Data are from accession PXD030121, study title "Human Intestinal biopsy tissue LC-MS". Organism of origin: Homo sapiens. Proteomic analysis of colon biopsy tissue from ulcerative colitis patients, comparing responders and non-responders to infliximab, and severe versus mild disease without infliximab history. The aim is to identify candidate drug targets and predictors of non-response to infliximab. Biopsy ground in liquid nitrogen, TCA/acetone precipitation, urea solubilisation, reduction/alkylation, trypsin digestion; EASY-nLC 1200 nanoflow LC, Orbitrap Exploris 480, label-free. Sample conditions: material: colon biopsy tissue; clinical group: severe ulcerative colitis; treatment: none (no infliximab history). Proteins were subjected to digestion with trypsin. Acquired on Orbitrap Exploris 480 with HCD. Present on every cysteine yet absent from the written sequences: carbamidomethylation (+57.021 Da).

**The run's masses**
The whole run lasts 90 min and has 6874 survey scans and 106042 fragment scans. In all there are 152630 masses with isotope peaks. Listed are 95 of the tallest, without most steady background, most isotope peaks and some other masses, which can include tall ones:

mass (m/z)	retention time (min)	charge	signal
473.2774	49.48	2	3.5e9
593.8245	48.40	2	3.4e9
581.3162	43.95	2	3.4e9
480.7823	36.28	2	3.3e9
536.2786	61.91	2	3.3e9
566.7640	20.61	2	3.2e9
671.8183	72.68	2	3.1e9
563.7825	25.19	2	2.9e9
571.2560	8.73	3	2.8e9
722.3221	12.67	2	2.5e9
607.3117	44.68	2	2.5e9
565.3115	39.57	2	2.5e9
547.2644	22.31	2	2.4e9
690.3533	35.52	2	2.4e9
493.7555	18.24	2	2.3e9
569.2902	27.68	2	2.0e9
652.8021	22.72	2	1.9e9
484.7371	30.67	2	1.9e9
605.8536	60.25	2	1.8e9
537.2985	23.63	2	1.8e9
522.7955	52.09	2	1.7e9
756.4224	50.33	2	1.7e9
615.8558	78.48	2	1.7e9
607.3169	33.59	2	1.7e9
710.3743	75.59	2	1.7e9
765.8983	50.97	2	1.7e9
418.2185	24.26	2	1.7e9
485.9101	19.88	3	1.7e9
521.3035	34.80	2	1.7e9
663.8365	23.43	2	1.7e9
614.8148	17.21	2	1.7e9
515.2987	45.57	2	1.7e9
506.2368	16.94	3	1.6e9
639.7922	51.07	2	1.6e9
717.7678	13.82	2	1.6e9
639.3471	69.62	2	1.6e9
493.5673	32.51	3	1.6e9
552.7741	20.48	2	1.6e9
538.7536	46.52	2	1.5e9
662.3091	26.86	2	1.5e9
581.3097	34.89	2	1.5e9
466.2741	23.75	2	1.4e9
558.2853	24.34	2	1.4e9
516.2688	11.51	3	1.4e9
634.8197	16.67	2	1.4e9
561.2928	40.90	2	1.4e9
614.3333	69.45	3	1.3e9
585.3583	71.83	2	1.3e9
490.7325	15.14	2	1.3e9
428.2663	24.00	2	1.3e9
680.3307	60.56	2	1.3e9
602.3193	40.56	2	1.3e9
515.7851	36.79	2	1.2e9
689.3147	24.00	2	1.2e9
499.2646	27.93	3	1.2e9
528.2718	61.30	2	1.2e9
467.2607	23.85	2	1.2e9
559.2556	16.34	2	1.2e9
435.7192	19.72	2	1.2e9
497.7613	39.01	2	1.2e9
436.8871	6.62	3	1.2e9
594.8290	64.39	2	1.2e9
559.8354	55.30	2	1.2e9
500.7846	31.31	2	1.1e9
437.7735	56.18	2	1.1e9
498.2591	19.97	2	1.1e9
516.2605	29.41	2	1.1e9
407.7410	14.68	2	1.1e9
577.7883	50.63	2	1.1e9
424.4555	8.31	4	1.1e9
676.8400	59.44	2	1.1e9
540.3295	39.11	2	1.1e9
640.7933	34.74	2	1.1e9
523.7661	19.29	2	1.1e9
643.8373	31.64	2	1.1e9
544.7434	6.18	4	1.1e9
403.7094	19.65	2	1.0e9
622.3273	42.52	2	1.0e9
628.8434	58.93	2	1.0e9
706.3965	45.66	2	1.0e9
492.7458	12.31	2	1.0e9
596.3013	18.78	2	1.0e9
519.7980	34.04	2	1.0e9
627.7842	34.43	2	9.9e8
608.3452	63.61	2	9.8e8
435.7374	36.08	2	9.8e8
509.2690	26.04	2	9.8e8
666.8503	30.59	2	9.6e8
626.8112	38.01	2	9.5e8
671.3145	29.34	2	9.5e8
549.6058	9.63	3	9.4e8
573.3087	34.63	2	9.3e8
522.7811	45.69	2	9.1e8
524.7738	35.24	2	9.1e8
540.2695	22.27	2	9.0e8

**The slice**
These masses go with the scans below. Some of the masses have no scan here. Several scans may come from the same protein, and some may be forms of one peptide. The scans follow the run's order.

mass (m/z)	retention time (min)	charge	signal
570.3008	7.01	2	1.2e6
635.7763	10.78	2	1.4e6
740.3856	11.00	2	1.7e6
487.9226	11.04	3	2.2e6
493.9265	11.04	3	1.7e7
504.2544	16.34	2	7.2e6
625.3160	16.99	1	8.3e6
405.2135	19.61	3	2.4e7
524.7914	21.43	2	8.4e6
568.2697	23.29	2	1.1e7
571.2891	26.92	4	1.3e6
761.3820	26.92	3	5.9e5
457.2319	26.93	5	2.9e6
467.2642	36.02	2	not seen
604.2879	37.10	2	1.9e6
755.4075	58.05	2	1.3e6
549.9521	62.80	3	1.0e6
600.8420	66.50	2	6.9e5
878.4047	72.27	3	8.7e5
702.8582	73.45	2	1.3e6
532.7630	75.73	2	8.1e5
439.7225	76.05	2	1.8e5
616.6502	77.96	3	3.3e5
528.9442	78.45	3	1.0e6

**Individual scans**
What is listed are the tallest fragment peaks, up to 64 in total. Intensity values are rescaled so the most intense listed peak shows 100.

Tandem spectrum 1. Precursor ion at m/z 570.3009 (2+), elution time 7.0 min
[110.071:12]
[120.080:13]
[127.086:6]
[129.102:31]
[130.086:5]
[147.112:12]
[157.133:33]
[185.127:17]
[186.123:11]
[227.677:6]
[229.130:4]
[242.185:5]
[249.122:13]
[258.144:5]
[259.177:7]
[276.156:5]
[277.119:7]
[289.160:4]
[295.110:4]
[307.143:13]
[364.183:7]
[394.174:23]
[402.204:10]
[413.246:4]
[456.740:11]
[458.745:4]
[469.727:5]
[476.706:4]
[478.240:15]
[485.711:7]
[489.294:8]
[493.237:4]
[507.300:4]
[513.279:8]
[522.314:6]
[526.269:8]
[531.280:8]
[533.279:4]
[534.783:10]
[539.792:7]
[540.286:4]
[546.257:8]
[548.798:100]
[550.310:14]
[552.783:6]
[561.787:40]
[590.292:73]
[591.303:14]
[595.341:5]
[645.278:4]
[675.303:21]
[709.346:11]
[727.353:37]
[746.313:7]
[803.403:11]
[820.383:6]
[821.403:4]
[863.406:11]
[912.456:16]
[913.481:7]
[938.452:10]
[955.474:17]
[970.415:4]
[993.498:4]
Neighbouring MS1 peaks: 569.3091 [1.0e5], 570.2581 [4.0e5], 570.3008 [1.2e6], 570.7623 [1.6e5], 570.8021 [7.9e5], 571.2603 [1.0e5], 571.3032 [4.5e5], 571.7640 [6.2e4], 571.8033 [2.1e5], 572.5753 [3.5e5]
Assigned peaks:
- y1, 147.112
- y2, 307.143
- y3, 394.174
- y4, 493.237
- y5, 590.292
- y6, 727.353
- y6(2+), 364.183
- y8, 955.474
- y8(2+), 478.240
- y9(2+), 534.783
- b2, 185.127
- b4, 413.246
- b5, 550.310
- b9, 993.498
- y1-18, 129.102
- y1-17, 130.086
- y6-18, 709.346
- y8-17, 938.452
- y8-17(2+), 469.727
- y9-17(2+), 526.269
- b5-17, 533.279
- a2, 157.133
- a5, 522.314
- precursor-17(2+), 561.787
- internal GK[Carbamyl], 229.130
- immonium H, 110.071
Sequence: ALGK[Carbamyl]HPVSCK
Match probability: 90%
Alternative assignments: none in contention
Source protein: Hydroxyacyl-coenzyme A dehydrogenase, mitochondrial (HADH, Q16836)

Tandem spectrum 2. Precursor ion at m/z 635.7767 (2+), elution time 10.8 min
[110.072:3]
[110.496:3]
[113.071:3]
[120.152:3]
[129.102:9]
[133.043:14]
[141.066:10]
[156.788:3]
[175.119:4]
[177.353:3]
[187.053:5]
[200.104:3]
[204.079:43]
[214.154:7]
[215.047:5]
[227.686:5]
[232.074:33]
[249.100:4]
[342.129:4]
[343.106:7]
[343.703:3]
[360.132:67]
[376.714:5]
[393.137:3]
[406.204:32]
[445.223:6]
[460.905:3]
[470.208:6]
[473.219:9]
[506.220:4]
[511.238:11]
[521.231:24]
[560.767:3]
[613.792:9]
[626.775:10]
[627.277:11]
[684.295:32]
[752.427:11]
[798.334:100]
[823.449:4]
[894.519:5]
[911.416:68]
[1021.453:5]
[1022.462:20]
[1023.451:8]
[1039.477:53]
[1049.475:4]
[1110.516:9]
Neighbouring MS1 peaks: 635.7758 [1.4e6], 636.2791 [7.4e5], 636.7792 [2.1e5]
Assigned peaks: none made
Sequence: unidentified

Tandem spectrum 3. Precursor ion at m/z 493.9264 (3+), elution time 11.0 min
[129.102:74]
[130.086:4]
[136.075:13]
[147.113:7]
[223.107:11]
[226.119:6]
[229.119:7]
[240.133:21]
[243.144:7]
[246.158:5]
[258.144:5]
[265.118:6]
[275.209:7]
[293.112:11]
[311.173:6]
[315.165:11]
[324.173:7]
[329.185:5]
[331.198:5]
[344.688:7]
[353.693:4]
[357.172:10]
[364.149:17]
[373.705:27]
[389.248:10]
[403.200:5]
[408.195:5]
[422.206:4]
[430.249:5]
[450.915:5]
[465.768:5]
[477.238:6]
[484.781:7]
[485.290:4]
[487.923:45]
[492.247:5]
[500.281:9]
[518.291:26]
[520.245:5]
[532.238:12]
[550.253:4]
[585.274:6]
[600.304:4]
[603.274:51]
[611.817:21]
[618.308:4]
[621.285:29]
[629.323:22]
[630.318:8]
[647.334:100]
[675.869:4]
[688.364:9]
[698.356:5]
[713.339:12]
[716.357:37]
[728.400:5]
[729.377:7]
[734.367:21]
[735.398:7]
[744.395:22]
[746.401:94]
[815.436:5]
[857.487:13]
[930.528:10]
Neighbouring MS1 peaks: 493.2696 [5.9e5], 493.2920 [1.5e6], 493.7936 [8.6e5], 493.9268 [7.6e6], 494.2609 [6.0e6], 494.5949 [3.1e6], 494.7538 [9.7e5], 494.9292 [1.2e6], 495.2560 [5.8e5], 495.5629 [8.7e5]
Assigned peaks:
- y1, 147.113
- y2, 275.209
- y3, 389.248
- y4, 518.291
- y5, 647.334
- y5(2+), 324.173
- y6, 746.401
- y6(2+), 373.705
- y7(2+), 430.249
- y8, 930.528
- y8(2+), 465.768
- y10(2+), 611.817
- y11(2+), 675.869
- y11(3+), 450.915
- b2, 258.144
- b4, 550.253
- b5, 621.285
- b6, 734.367
- y1-18, 129.102
- y1-17, 130.086
- y4-18, 500.281
- y5-18, 629.323
- y5-17, 630.318
- y5-18(2+), 315.165
- y6-18, 728.400
- y6-17, 729.377
- b2-18, 240.133
- b3-18, 403.200
- b4-18, 532.238
- b5-18, 603.274
- b6-18, 716.357
- b7-18, 815.436
- precursor-18(3+), 487.923
- internal VE, 229.119
- internal NK, 243.144
- internal YE-28, 265.118
- internal YE, 293.112
- internal YEA, 364.149
- internal KYEA, 492.247
- immonium Y, 136.075
Sequence: EKYEAIVEENKK
Match probability: 99%
Alternative assignments: none in contention
Source protein: c-Myc-binding protein (MYCBP, Q99417)

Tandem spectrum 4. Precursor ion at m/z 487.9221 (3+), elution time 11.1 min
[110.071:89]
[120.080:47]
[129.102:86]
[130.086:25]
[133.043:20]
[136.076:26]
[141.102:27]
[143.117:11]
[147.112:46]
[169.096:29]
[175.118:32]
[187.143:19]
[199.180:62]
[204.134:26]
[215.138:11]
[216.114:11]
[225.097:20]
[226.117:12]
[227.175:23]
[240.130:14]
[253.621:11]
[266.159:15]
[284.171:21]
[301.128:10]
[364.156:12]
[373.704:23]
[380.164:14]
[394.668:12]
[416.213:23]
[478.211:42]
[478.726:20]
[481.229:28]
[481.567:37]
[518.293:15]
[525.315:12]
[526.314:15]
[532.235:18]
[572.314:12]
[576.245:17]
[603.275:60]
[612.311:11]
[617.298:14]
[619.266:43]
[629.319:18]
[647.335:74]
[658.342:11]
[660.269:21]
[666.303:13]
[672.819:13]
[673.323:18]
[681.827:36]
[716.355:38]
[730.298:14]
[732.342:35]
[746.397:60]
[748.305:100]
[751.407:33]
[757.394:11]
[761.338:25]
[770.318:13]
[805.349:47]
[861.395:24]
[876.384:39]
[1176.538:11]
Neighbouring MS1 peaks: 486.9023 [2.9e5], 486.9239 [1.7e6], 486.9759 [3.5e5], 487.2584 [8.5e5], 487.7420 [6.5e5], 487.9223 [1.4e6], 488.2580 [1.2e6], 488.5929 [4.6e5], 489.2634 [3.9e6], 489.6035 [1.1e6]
Assigned peaks:
- y1, 147.112
- y4, 518.293
- y5, 647.335
- y6, 746.397
- y6(2+), 373.704
- b2, 240.130
- b4, 532.235
- b5, 603.275
- b6, 716.355
- b11(2+), 658.342
- y1-18, 129.102
- y1-17, 130.086
- y5-18, 629.319
- immonium Y, 136.076
Sequence: [Glu->pyro-Glu]-EKYEAIVEENKK
Match probability: 25%
Alternative assignments: another sequence or form - 75%
Source protein: c-Myc-binding protein (MYCBP, Q99417), if the peptide is right

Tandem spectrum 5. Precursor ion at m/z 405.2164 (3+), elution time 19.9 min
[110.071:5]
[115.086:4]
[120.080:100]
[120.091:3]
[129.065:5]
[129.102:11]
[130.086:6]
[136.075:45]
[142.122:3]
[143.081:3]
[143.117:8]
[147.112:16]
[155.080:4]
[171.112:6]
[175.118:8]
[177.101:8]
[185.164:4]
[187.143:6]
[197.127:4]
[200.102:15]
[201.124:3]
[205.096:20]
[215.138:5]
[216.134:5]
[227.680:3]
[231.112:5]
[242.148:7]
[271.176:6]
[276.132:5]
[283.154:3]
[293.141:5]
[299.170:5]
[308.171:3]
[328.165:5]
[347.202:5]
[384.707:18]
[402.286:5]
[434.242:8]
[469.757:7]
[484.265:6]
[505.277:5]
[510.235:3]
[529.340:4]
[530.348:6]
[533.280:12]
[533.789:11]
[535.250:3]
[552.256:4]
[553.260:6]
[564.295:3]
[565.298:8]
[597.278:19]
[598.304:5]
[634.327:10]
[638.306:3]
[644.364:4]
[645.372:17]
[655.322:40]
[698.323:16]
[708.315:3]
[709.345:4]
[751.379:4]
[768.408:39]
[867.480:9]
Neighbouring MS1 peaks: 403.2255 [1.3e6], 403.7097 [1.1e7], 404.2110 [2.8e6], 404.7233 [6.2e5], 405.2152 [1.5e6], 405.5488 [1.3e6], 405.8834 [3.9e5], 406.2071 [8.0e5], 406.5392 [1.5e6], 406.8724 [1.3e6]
Assigned peaks:
- y1, 175.118
- y3, 347.202
- y4, 484.265
- y5, 598.304
- y6, 655.322
- y6(2+), 328.165
- y7, 768.408
- y7(2+), 384.707
- y8, 867.480
- y8(2+), 434.242
- y9(2+), 469.757
- y10(2+), 505.277
- y11(2+), 533.789
- b2, 205.096
- b3, 276.132
- y6-17, 638.306
- y7-17, 751.379
- a2, 177.101
- internal AA-28, 115.086
- internal GA, 129.065
- internal AA, 143.081
- internal AV-28, 143.117
- internal AV, 171.112
- internal GAA, 200.102
- internal AAV, 242.148
- internal GAAV, 299.170
- immonium H, 110.071
- immonium F, 120.080
Sequence: FGAAVLGNHTAR
Match probability: 99%
Alternative assignments: none in contention
Source protein: FK506-binding protein 15 (FKBP15, Q5T1M5)

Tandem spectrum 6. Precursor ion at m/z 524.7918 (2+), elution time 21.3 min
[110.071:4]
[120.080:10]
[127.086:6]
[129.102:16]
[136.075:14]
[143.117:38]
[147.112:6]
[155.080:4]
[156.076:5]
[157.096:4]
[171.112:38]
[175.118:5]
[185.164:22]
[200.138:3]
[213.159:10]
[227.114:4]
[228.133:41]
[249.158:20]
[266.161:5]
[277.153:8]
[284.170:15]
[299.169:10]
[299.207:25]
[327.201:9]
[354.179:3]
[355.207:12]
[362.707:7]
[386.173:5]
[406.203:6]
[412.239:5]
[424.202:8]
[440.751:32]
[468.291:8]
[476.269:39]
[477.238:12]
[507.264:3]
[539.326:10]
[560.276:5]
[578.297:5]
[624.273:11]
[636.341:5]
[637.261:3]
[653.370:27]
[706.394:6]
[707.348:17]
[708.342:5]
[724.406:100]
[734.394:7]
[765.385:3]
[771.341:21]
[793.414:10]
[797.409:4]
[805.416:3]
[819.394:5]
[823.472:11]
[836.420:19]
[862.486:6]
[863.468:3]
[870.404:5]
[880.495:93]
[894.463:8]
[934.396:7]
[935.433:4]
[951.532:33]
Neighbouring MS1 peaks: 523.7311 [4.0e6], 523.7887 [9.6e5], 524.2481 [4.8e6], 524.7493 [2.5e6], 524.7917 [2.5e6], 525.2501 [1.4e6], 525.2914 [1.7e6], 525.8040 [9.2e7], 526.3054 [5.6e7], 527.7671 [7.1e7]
Assigned peaks:
- y1, 147.112
- y5, 636.341
- y6, 765.385
- y7, 836.420
- b2, 213.159
- y1-18, 129.102
- y7-17, 819.394
- a2, 185.164
- immonium F, 120.080
Sequence: LVAENK[Carbamyl]FGK
Match probability: 40%
Alternative assignments: another sequence or form - 60%
Source protein: Hydroxyacyl-coenzyme A dehydrogenase, mitochondrial (HADH, Q16836), if the peptide is right

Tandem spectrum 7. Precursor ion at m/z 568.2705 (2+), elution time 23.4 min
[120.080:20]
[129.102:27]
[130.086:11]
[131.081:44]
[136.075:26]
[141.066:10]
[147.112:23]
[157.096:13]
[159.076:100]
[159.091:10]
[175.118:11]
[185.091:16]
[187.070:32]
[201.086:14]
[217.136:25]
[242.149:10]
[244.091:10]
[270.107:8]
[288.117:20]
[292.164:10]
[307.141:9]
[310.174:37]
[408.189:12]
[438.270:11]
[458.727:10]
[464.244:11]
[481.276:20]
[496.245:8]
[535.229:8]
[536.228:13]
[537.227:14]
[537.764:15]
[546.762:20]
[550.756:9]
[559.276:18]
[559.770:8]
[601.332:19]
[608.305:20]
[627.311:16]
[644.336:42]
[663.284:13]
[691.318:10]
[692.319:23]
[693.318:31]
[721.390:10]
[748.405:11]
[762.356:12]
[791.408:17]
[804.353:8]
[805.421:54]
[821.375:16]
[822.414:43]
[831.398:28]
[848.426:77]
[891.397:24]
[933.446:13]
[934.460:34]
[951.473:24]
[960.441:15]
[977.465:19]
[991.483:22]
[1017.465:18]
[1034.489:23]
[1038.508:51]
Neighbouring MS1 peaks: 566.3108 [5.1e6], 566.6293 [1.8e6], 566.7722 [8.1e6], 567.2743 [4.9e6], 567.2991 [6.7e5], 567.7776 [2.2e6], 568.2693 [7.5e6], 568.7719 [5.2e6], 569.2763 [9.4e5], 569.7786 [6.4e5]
Assigned peaks:
- y1, 147.112
- y2, 310.174
- y3, 481.276
- y4, 644.336
- y5, 791.408
- y6, 848.426
- y7, 977.465
- y8, 1034.489
- b2, 159.076
- b3, 288.117
- y1-18, 129.102
- y1-17, 130.086
- y2-18, 292.164
- y3-17, 464.244
- y4-17, 627.311
- y6-17, 831.398
- y7-17, 960.441
- y8-17, 1017.465
- b2-18, 141.066
- b3-18, 270.107
- a2, 131.081
- internal GE, 187.070
- internal GEG, 244.091
- immonium F, 120.080
- immonium Y, 136.075
Sequence: TGEGFYK[Carbamyl]YK
Match probability: 90%
Alternative assignments: none in contention
Source protein: Hydroxyacyl-coenzyme A dehydrogenase, mitochondrial (HADH, Q16836)

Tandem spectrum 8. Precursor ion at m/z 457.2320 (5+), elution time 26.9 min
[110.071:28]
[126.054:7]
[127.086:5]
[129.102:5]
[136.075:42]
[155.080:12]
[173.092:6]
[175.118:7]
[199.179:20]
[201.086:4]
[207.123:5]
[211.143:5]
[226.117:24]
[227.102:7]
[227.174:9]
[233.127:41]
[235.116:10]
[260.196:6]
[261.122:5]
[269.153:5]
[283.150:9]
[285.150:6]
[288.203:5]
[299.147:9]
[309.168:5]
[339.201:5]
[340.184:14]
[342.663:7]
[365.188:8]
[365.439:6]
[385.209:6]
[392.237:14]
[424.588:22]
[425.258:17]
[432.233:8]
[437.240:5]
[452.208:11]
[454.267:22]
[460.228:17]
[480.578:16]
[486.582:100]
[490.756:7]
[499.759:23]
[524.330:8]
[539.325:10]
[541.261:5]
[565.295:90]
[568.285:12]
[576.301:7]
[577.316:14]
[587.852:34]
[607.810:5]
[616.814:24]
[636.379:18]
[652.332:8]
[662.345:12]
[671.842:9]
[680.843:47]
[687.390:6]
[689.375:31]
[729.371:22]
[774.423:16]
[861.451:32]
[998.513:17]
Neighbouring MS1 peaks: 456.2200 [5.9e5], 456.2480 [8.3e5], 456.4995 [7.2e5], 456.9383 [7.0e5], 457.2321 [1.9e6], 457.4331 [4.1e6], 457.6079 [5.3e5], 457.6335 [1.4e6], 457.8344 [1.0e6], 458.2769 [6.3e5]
Assigned peaks:
- y1, 175.118
- y2, 288.203
- y3, 425.258
- y4, 524.330
- y5, 687.390
- y6, 774.423
- y7, 861.451
- y8, 998.513
- y8(2+), 499.759
- y9(2+), 568.285
- y10(2+), 616.814
- y11(2+), 652.332
- y12(2+), 680.843
- y13(2+), 729.371
- y13(3+), 486.582
- b2, 211.143
- b3, 340.184
- b4, 437.240
- b5, 565.295
- b6, 662.345
- y8-18(2+), 490.756
- y10-18(2+), 607.810
- y12-18(2+), 671.842
- internal PG-28, 127.086
- internal PG, 155.080
- internal PH-28, 207.123
- internal PQ, 226.117
- internal PE, 227.102
- internal PY-28, 233.127
- internal PH, 235.116
- internal PY, 261.122
- internal PEPQ, 452.208
- internal PGAPH, 460.228
- immonium H, 110.071
- immonium Y, 136.075
Sequence: LPEPQPYPGAPHHSSYVHLR
Match probability: 99%
Alternative assignments: none in contention
Source protein: Collagen alpha-1(XVIII) chain (COL18A1, P39060)

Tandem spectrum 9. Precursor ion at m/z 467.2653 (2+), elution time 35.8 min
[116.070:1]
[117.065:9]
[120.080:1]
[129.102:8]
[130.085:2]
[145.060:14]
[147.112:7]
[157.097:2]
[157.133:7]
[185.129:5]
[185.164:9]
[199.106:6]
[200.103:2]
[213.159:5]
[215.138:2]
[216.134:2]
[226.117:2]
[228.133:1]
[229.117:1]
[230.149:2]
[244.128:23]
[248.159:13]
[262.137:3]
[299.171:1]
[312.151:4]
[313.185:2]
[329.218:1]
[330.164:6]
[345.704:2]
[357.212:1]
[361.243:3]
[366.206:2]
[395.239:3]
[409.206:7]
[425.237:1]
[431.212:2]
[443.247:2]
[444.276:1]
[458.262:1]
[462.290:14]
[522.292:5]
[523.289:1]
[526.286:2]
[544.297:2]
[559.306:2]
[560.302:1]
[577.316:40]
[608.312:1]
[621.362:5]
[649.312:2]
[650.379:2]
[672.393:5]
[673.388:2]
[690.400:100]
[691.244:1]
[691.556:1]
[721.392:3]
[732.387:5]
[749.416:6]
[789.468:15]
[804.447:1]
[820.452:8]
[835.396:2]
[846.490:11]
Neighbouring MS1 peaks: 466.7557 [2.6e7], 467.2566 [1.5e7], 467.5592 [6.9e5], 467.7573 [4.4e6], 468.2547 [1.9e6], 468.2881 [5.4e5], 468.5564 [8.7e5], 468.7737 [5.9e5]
Assigned peaks:
- y1, 147.112
- y2, 248.159
- y3, 361.243
- y4, 462.290
- y5, 577.316
- y6, 690.400
- y6(2+), 345.704
- y7, 789.468
- y7(2+), 395.239
- y8, 846.490
- b2, 145.060
- b3, 244.128
- b4, 357.212
- y1-18, 129.102
- y1-17, 130.085
- y2-18, 230.149
- y4-18, 444.276
- y5-18, 559.306
- y6-18, 672.393
- b3-18, 226.117
- a2, 117.065
- a3, 216.134
- a4, 329.218
- precursor-18(2+), 458.262
- internal GV, 157.097
- internal VL-28, 185.164
- internal VL, 213.159
- internal TL, 215.138
- internal LD, 229.117
- internal LDT-18, 312.151
- internal LDT, 330.164
- internal DTLT, 431.212
- internal LDTL, 443.247
Sequence: SGVLDTLTK
Match probability: 99%
Alternative assignments: none in contention
Source protein: c-Myc-binding protein (MYCBP, Q99417)

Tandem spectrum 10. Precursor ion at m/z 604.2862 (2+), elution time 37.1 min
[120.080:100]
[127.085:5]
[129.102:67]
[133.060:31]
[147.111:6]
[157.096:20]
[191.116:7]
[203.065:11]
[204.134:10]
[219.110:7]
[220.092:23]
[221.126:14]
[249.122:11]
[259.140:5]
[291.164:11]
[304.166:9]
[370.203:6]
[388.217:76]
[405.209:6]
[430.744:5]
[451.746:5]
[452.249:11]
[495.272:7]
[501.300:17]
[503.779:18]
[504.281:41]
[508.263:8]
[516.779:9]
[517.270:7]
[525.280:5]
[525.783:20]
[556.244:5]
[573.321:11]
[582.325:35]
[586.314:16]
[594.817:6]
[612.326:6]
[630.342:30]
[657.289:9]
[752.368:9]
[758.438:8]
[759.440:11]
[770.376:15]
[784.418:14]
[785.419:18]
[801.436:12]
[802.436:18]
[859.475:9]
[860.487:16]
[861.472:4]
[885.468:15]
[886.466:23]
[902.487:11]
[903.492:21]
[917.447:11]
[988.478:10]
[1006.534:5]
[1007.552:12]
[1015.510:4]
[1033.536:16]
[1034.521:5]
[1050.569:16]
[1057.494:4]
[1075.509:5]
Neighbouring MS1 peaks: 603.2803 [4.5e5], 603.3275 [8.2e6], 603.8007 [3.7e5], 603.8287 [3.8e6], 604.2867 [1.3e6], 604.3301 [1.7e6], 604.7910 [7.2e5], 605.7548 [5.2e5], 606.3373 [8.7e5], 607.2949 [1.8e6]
Assigned peaks:
- y1, 133.060
- y2, 220.092
- b2, 219.110
- b5, 556.244
- b6, 657.289
- b7, 770.376
- b8, 917.447
- b9, 988.478
- b10, 1075.509
- y2-17, 203.065
- b7-18, 752.368
- b10-18, 1057.494
- a2, 191.116
- immonium F, 120.080
Sequence: FAAEHTIFASN
Match probability: 99%
Alternative assignments: none in contention
Source protein: Hydroxyacyl-coenzyme A dehydrogenase, mitochondrial (HADH, Q16836)

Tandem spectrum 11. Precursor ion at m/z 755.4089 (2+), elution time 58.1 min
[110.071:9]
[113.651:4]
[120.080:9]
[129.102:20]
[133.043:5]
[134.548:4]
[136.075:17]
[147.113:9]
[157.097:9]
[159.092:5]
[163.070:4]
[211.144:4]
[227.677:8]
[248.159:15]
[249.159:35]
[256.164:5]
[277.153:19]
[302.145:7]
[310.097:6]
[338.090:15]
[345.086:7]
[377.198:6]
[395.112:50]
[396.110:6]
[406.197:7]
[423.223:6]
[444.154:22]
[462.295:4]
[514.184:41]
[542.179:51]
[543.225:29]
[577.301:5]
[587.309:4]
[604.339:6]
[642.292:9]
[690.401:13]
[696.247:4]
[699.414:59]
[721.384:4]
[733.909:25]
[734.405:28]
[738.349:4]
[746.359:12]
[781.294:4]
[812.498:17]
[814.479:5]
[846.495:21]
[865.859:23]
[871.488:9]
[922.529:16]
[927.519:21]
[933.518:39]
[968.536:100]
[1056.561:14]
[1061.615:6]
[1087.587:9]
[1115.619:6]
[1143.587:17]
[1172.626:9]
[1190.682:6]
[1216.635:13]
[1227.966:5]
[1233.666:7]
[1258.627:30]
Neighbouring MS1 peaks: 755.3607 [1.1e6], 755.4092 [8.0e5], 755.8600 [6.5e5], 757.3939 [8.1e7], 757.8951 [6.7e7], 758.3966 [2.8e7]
Against scan 9, the neutral mass is about 576.29 Da heavier. The peaks in common include that scan's y1, y2, y4, y6 and y8. Moved by the same mass: that scan's b4 to 933.518 (b8 here).
Assigned peaks:
- y1, 147.113
- y2, 248.159
- y4, 462.295
- y6, 690.401
- y8, 846.495
- y11, 1233.666
- b2, 277.153
- b3, 406.197
- b4, 577.301
- b8, 933.518
- y1-18, 129.102
- y10-17, 1087.587
- y11-17, 1216.635
- a2, 249.159
- immonium Y, 136.075
Sequence: YLEK[Carbamyl]SGVLDTLTK
Match probability: 90%
Alternative assignments: none in contention
Source protein: c-Myc-binding protein (MYCBP, Q99417)

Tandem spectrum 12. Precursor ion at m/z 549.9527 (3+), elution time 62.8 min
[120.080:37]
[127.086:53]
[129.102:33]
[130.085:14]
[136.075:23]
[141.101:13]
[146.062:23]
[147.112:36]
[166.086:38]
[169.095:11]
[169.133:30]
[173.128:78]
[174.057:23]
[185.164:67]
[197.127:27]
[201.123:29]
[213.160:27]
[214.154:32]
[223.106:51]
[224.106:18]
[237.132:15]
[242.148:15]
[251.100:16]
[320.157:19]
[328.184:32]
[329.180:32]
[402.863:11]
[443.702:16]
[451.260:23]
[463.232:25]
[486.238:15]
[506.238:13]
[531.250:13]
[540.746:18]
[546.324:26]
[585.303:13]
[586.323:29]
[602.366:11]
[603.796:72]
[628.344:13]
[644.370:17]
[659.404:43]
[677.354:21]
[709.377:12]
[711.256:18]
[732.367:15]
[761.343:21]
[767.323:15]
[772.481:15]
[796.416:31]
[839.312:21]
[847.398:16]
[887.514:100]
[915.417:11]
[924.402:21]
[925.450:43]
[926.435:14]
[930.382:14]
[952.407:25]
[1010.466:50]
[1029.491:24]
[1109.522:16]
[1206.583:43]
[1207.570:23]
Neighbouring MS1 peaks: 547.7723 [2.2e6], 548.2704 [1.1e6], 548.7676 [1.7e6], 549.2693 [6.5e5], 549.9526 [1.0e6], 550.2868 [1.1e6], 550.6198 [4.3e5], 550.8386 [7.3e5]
Assigned peaks:
- y4, 486.238
- y5, 585.303
- y6, 732.367
- y7, 847.398
- y8, 1010.466
- y9, 1109.522
- y10, 1206.583
- y10(2+), 603.796
- b2, 201.123
- b3, 329.180
- a2, 173.128
- immonium F, 120.080
- immonium Y, 136.075
Sequence: TVQIPVYDFVSHSR
Match probability: 99%
Alternative assignments: none in contention
Source protein: Uridine-cytidine kinase 2 (UCK2, Q9BZX2)
Probable second peptide in the scan: VLDIIATINK/2 at m/z 550.34, with y1 147.112, b2 213.160, b3 328.184, y5 546.324, y6 659.404, y8 887.514

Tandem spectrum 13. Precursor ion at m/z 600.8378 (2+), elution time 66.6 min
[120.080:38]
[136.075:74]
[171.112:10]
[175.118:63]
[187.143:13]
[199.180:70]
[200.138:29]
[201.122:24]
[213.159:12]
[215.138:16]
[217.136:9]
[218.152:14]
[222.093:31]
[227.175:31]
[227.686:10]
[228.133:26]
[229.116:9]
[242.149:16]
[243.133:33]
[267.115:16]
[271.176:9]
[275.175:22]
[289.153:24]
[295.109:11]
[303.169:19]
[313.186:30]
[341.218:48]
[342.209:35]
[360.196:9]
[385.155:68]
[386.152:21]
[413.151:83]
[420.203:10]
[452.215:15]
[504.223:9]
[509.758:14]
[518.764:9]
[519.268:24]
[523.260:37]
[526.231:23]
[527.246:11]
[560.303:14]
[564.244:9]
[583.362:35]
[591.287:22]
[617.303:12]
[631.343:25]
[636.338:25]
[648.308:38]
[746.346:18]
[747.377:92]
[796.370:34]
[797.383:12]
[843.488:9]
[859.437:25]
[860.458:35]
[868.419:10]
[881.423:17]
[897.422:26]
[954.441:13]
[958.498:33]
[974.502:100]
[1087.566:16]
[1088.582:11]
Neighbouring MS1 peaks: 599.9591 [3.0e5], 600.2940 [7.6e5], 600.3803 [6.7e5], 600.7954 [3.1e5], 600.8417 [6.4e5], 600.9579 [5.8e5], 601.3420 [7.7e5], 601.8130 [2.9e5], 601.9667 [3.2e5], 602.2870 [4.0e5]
Assigned peaks:
- y1, 175.118
- y3, 420.203
- y4, 519.268
- y5, 648.308
- y6, 747.377
- y7, 860.458
- y8, 974.502
- b2, 227.175
- b3, 341.218
- a2, 199.180
Sequence: IINIVEVMNR
Match probability: 99%
Alternative assignments: none in contention
Source protein: Autophagy-related protein 101 (ATG101, Q9BSB4)

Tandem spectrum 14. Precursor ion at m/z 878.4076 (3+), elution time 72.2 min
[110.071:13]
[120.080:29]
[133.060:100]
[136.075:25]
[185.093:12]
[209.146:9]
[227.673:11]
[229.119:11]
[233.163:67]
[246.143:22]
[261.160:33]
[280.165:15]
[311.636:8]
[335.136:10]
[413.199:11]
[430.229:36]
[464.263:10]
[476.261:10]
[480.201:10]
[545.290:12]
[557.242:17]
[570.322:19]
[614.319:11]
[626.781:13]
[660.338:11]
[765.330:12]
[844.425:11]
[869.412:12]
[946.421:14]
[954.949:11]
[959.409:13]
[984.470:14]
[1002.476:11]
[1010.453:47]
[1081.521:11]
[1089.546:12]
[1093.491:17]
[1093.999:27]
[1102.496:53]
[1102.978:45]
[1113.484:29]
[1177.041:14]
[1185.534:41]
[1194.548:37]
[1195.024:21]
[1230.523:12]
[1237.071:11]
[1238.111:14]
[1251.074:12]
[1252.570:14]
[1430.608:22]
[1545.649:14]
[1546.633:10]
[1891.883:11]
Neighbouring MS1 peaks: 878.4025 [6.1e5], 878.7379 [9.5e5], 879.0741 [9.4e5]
Assigned peaks:
- y1, 133.060
- y2, 246.143
- y4, 430.229
- y6, 614.319
- y10(2+), 545.290
- b2, 261.160
- b8, 984.470
- b10, 1230.523
- b12, 1430.608
- b16(2+), 946.421
- b17(2+), 1010.453
- b19(2+), 1102.496
- b21(2+), 1194.548
- b22(2+), 1251.074
- y2-17, 229.119
- y4-17, 413.199
- b19-18(2+), 1093.491
- b19-17(2+), 1093.999
- b21-18(2+), 1185.534
- a2, 233.163
- internal PS, 185.093
- internal PLHQ, 476.261
- immonium H, 110.071
- immonium F, 120.080
Sequence: FIVDGWHEMDAENPLHQPSPSLN
Match probability: 90%
Alternative assignments: none in contention
Source protein: Hydroxyacyl-coenzyme A dehydrogenase, mitochondrial (HADH, Q16836)

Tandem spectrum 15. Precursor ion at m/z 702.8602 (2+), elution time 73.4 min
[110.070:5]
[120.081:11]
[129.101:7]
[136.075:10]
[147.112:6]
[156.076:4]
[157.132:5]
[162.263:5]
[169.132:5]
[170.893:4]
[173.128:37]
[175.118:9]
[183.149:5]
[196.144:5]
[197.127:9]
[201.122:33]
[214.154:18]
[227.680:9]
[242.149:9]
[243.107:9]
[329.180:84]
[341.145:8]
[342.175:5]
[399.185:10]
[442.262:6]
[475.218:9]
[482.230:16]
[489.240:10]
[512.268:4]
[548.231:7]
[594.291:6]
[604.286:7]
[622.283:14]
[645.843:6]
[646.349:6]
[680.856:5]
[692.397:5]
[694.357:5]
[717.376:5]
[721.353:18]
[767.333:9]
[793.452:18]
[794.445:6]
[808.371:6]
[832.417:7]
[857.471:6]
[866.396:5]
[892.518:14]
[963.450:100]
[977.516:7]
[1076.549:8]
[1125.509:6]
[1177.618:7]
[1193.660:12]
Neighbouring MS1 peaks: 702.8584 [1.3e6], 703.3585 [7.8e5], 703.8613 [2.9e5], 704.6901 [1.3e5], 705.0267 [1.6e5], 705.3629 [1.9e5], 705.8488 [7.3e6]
Relative to scan 12, this peptide measures about 243.13 Da lighter. The peaks in common include that scan's b2 and b3. Shifted by that mass: that scan's y4 to 243.107 (y2 here), y5 to 342.175 (y3 here), y6 to 489.240 (y4 here), y8 to 767.333 (y6 here), y9 to 866.396 (y7 here).
Assigned peaks:
- y1, 156.076
- y2, 243.107
- y3, 342.175
- y4, 489.240
- y6, 767.333
- y7, 866.396
- y8, 963.450
- y8(2+), 482.230
- b2, 201.122
- b3, 329.180
- b4, 442.262
- y10-17(2+), 594.291
- a2, 173.128
- internal PV-28, 169.132
- internal PV, 197.127
- internal QI-28, 214.154
- internal QI, 242.149
- internal PVYD, 475.218
- internal PVYDF, 622.283
- internal PVYDFV, 721.353
- immonium H, 110.070
- immonium F, 120.081
- immonium Y, 136.075
Sequence: TVQIPVYDFVSH
Match probability: 99%
Alternative assignments: none in contention
Source protein: Uridine-cytidine kinase 2 (UCK2, Q9BZX2)

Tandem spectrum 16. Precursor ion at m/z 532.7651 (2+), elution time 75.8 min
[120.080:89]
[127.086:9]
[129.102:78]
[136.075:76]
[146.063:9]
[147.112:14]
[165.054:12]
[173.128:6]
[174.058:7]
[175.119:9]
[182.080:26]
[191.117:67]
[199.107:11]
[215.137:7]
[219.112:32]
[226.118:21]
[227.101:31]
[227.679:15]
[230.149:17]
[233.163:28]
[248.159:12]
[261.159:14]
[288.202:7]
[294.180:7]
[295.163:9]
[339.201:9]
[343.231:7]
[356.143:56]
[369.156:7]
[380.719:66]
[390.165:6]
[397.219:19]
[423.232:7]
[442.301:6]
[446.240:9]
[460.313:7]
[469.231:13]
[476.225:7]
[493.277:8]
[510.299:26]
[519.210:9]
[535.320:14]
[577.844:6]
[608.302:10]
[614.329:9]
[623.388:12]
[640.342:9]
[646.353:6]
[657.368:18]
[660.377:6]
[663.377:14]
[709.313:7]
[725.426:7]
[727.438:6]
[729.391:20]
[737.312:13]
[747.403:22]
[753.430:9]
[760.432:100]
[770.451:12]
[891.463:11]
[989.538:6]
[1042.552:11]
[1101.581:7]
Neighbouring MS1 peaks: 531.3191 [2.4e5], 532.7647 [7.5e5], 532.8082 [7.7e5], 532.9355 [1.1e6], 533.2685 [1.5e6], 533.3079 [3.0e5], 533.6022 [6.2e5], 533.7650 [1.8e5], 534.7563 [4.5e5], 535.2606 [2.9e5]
Assigned peaks:
- y1, 147.112
- y2, 294.180
- y4, 535.320
- y5, 663.377
- y6, 760.432
- y6(2+), 380.719
- y7, 891.463
- y7(2+), 446.240
- b1, 174.058
- y1-18, 129.102
- y5-17, 646.353
- a1, 146.063
- internal PQL, 339.201
- internal PQLQF, 614.329
- immonium F, 120.080
Sequence: [Acetyl]-MMPQLQFK
Match probability: 99%
Alternative assignments: none in contention
Source protein: Proline-serine-threonine phosphatase-interacting protein 1 (PSTPIP1, O43586)

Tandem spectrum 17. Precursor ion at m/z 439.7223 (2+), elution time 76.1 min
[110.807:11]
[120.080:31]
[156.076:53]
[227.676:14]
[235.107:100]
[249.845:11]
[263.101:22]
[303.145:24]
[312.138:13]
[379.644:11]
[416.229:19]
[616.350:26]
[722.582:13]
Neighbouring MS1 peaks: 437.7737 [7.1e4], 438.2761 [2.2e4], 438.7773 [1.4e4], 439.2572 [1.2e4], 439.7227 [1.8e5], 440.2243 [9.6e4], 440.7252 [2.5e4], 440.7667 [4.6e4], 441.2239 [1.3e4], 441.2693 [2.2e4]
Assigned peaks:
- y1, 156.076
- y2, 303.145
- y3, 416.229
- y5, 616.350
- b2, 263.101
- a2, 235.107
- immonium F, 120.080
Sequence: DFSLLFH
Match probability: 98%
Alternative assignments: none in contention
Source protein: Collagen alpha-1(XVIII) chain (COL18A1, P39060)

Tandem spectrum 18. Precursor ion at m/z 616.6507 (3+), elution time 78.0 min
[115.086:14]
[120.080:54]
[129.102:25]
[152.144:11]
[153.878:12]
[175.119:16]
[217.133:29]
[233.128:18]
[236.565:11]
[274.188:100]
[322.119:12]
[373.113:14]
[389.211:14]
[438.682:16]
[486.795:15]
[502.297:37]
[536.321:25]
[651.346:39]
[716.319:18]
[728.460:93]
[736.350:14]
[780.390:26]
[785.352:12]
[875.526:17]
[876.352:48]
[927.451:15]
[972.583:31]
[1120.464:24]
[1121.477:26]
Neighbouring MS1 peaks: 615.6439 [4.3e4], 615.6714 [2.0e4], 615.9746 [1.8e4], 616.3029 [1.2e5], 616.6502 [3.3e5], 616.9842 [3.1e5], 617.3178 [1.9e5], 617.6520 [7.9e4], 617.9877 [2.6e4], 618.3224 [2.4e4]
Assigned peaks:
- y1, 175.119
- y2, 274.188
- y3, 389.211
- y4, 502.297
- y6, 728.460
- y7, 875.526
- y8, 972.583
- y8(2+), 486.795
- b6, 716.319
- b7, 876.352
- b7(2+), 438.682
- b9, 1120.464
- internal PDC, 373.113
- immonium F, 120.080
- b9 13C, 1121.477
Sequence: DKPYPDCPFLLLDVR
Match probability: 99%
Alternative assignments: none in contention
Source protein: Centrosomal protein of 41 kDa (CEP41, Q9BYV8)

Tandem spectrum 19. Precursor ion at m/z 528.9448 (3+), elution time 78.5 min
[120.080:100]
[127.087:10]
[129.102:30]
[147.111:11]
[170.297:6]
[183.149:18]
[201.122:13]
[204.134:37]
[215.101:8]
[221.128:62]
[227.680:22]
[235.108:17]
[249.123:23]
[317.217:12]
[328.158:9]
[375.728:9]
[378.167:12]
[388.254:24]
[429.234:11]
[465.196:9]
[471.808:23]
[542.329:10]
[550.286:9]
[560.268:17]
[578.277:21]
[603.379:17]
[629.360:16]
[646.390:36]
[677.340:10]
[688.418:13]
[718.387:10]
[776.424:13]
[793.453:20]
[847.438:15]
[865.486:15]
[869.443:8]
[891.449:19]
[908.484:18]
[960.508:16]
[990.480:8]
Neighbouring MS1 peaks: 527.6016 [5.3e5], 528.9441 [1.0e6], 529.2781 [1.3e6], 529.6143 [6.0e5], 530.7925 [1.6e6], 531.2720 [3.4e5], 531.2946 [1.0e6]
Assigned peaks:
- y1, 147.111
- y2, 204.134
- y3, 317.217
- y4, 388.254
- y6, 646.390
- y7, 793.453
- y8, 908.484
- b2, 249.123
- b3, 378.167
- b4, 465.196
- b5, 578.277
- b6, 677.340
- y1-18, 129.102
- y5-17, 542.329
- y6-17, 629.360
- y7-17, 776.424
- y8-17, 891.449
- b5-18, 560.268
- a2, 221.128
- a5, 550.286
- internal SL, 201.122
- internal VD, 215.101
- internal FS, 235.108
- internal ESLV, 429.234
- immonium F, 120.080
Sequence: TFESLVDFSK[Carbamyl]ALGK
Match probability: 90%
Alternative assignments: none in contention
Source protein: Hydroxyacyl-coenzyme A dehydrogenase, mitochondrial (HADH, Q16836)

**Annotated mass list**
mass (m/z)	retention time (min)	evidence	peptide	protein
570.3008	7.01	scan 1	ALGK[Carbamyl]HPVSCK	HADH
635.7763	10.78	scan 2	unassigned	-
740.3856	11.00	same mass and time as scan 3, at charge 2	EKYEAIVEENKK	MYCBP
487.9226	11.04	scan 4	[Glu->pyro-Glu]-EKYEAIVEENKK (only a guess)	MYCBP, if the peptide is right
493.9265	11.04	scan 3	EKYEAIVEENKK	MYCBP
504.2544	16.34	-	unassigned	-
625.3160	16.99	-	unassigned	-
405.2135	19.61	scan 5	FGAAVLGNHTAR	FKBP15
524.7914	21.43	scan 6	LVAENK[Carbamyl]FGK (only a guess)	HADH, if the peptide is right
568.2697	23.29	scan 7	TGEGFYK[Carbamyl]YK	HADH
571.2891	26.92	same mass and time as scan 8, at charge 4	LPEPQPYPGAPHHSSYVHLR	COL18A1
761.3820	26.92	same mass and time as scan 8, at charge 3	LPEPQPYPGAPHHSSYVHLR	COL18A1
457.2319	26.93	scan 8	LPEPQPYPGAPHHSSYVHLR	COL18A1
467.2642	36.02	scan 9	SGVLDTLTK	MYCBP
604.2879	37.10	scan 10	FAAEHTIFASN	HADH
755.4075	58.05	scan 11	YLEK[Carbamyl]SGVLDTLTK	MYCBP
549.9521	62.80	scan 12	TVQIPVYDFVSHSR	UCK2
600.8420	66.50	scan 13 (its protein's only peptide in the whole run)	IINIVEVMNR	ATG101 (rests on one peptide)
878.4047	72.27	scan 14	FIVDGWHEMDAENPLHQPSPSLN	HADH
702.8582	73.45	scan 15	TVQIPVYDFVSH	UCK2
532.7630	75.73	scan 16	[Acetyl]-MMPQLQFK	PSTPIP1
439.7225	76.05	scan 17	DFSLLFH	COL18A1
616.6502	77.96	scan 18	DKPYPDCPFLLLDVR	CEP41
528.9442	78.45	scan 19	TFESLVDFSK[Carbamyl]ALGK	HADH

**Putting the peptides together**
- Scans 1, 7, 10, 14 and 19: 5 peptides of Hydroxyacyl-coenzyme A dehydrogenase, mitochondrial (HADH, Q16836). These scans cover residues 137-147, 193-212, 272-294 and 306-314 of its 314 residues. Scan 6 may belong here too.
- Scans 3, 9 and 11: 3 peptides of c-Myc-binding protein (MYCBP, Q99417). These scans cover residues 17-29 and 74-85 of its 103 residues. Scan 4 may belong here too.
- Scans 8 and 17: 2 peptides of Collagen alpha-1(XVIII) chain (COL18A1, P39060). These scans cover residues 506-512 and 1543-1562 of its 1754 residues.
- Scans 12 and 15: 2 peptides of Uridine-cytidine kinase 2 (UCK2, Q9BZX2). These scans cover residues 106-119 of its 261 residues.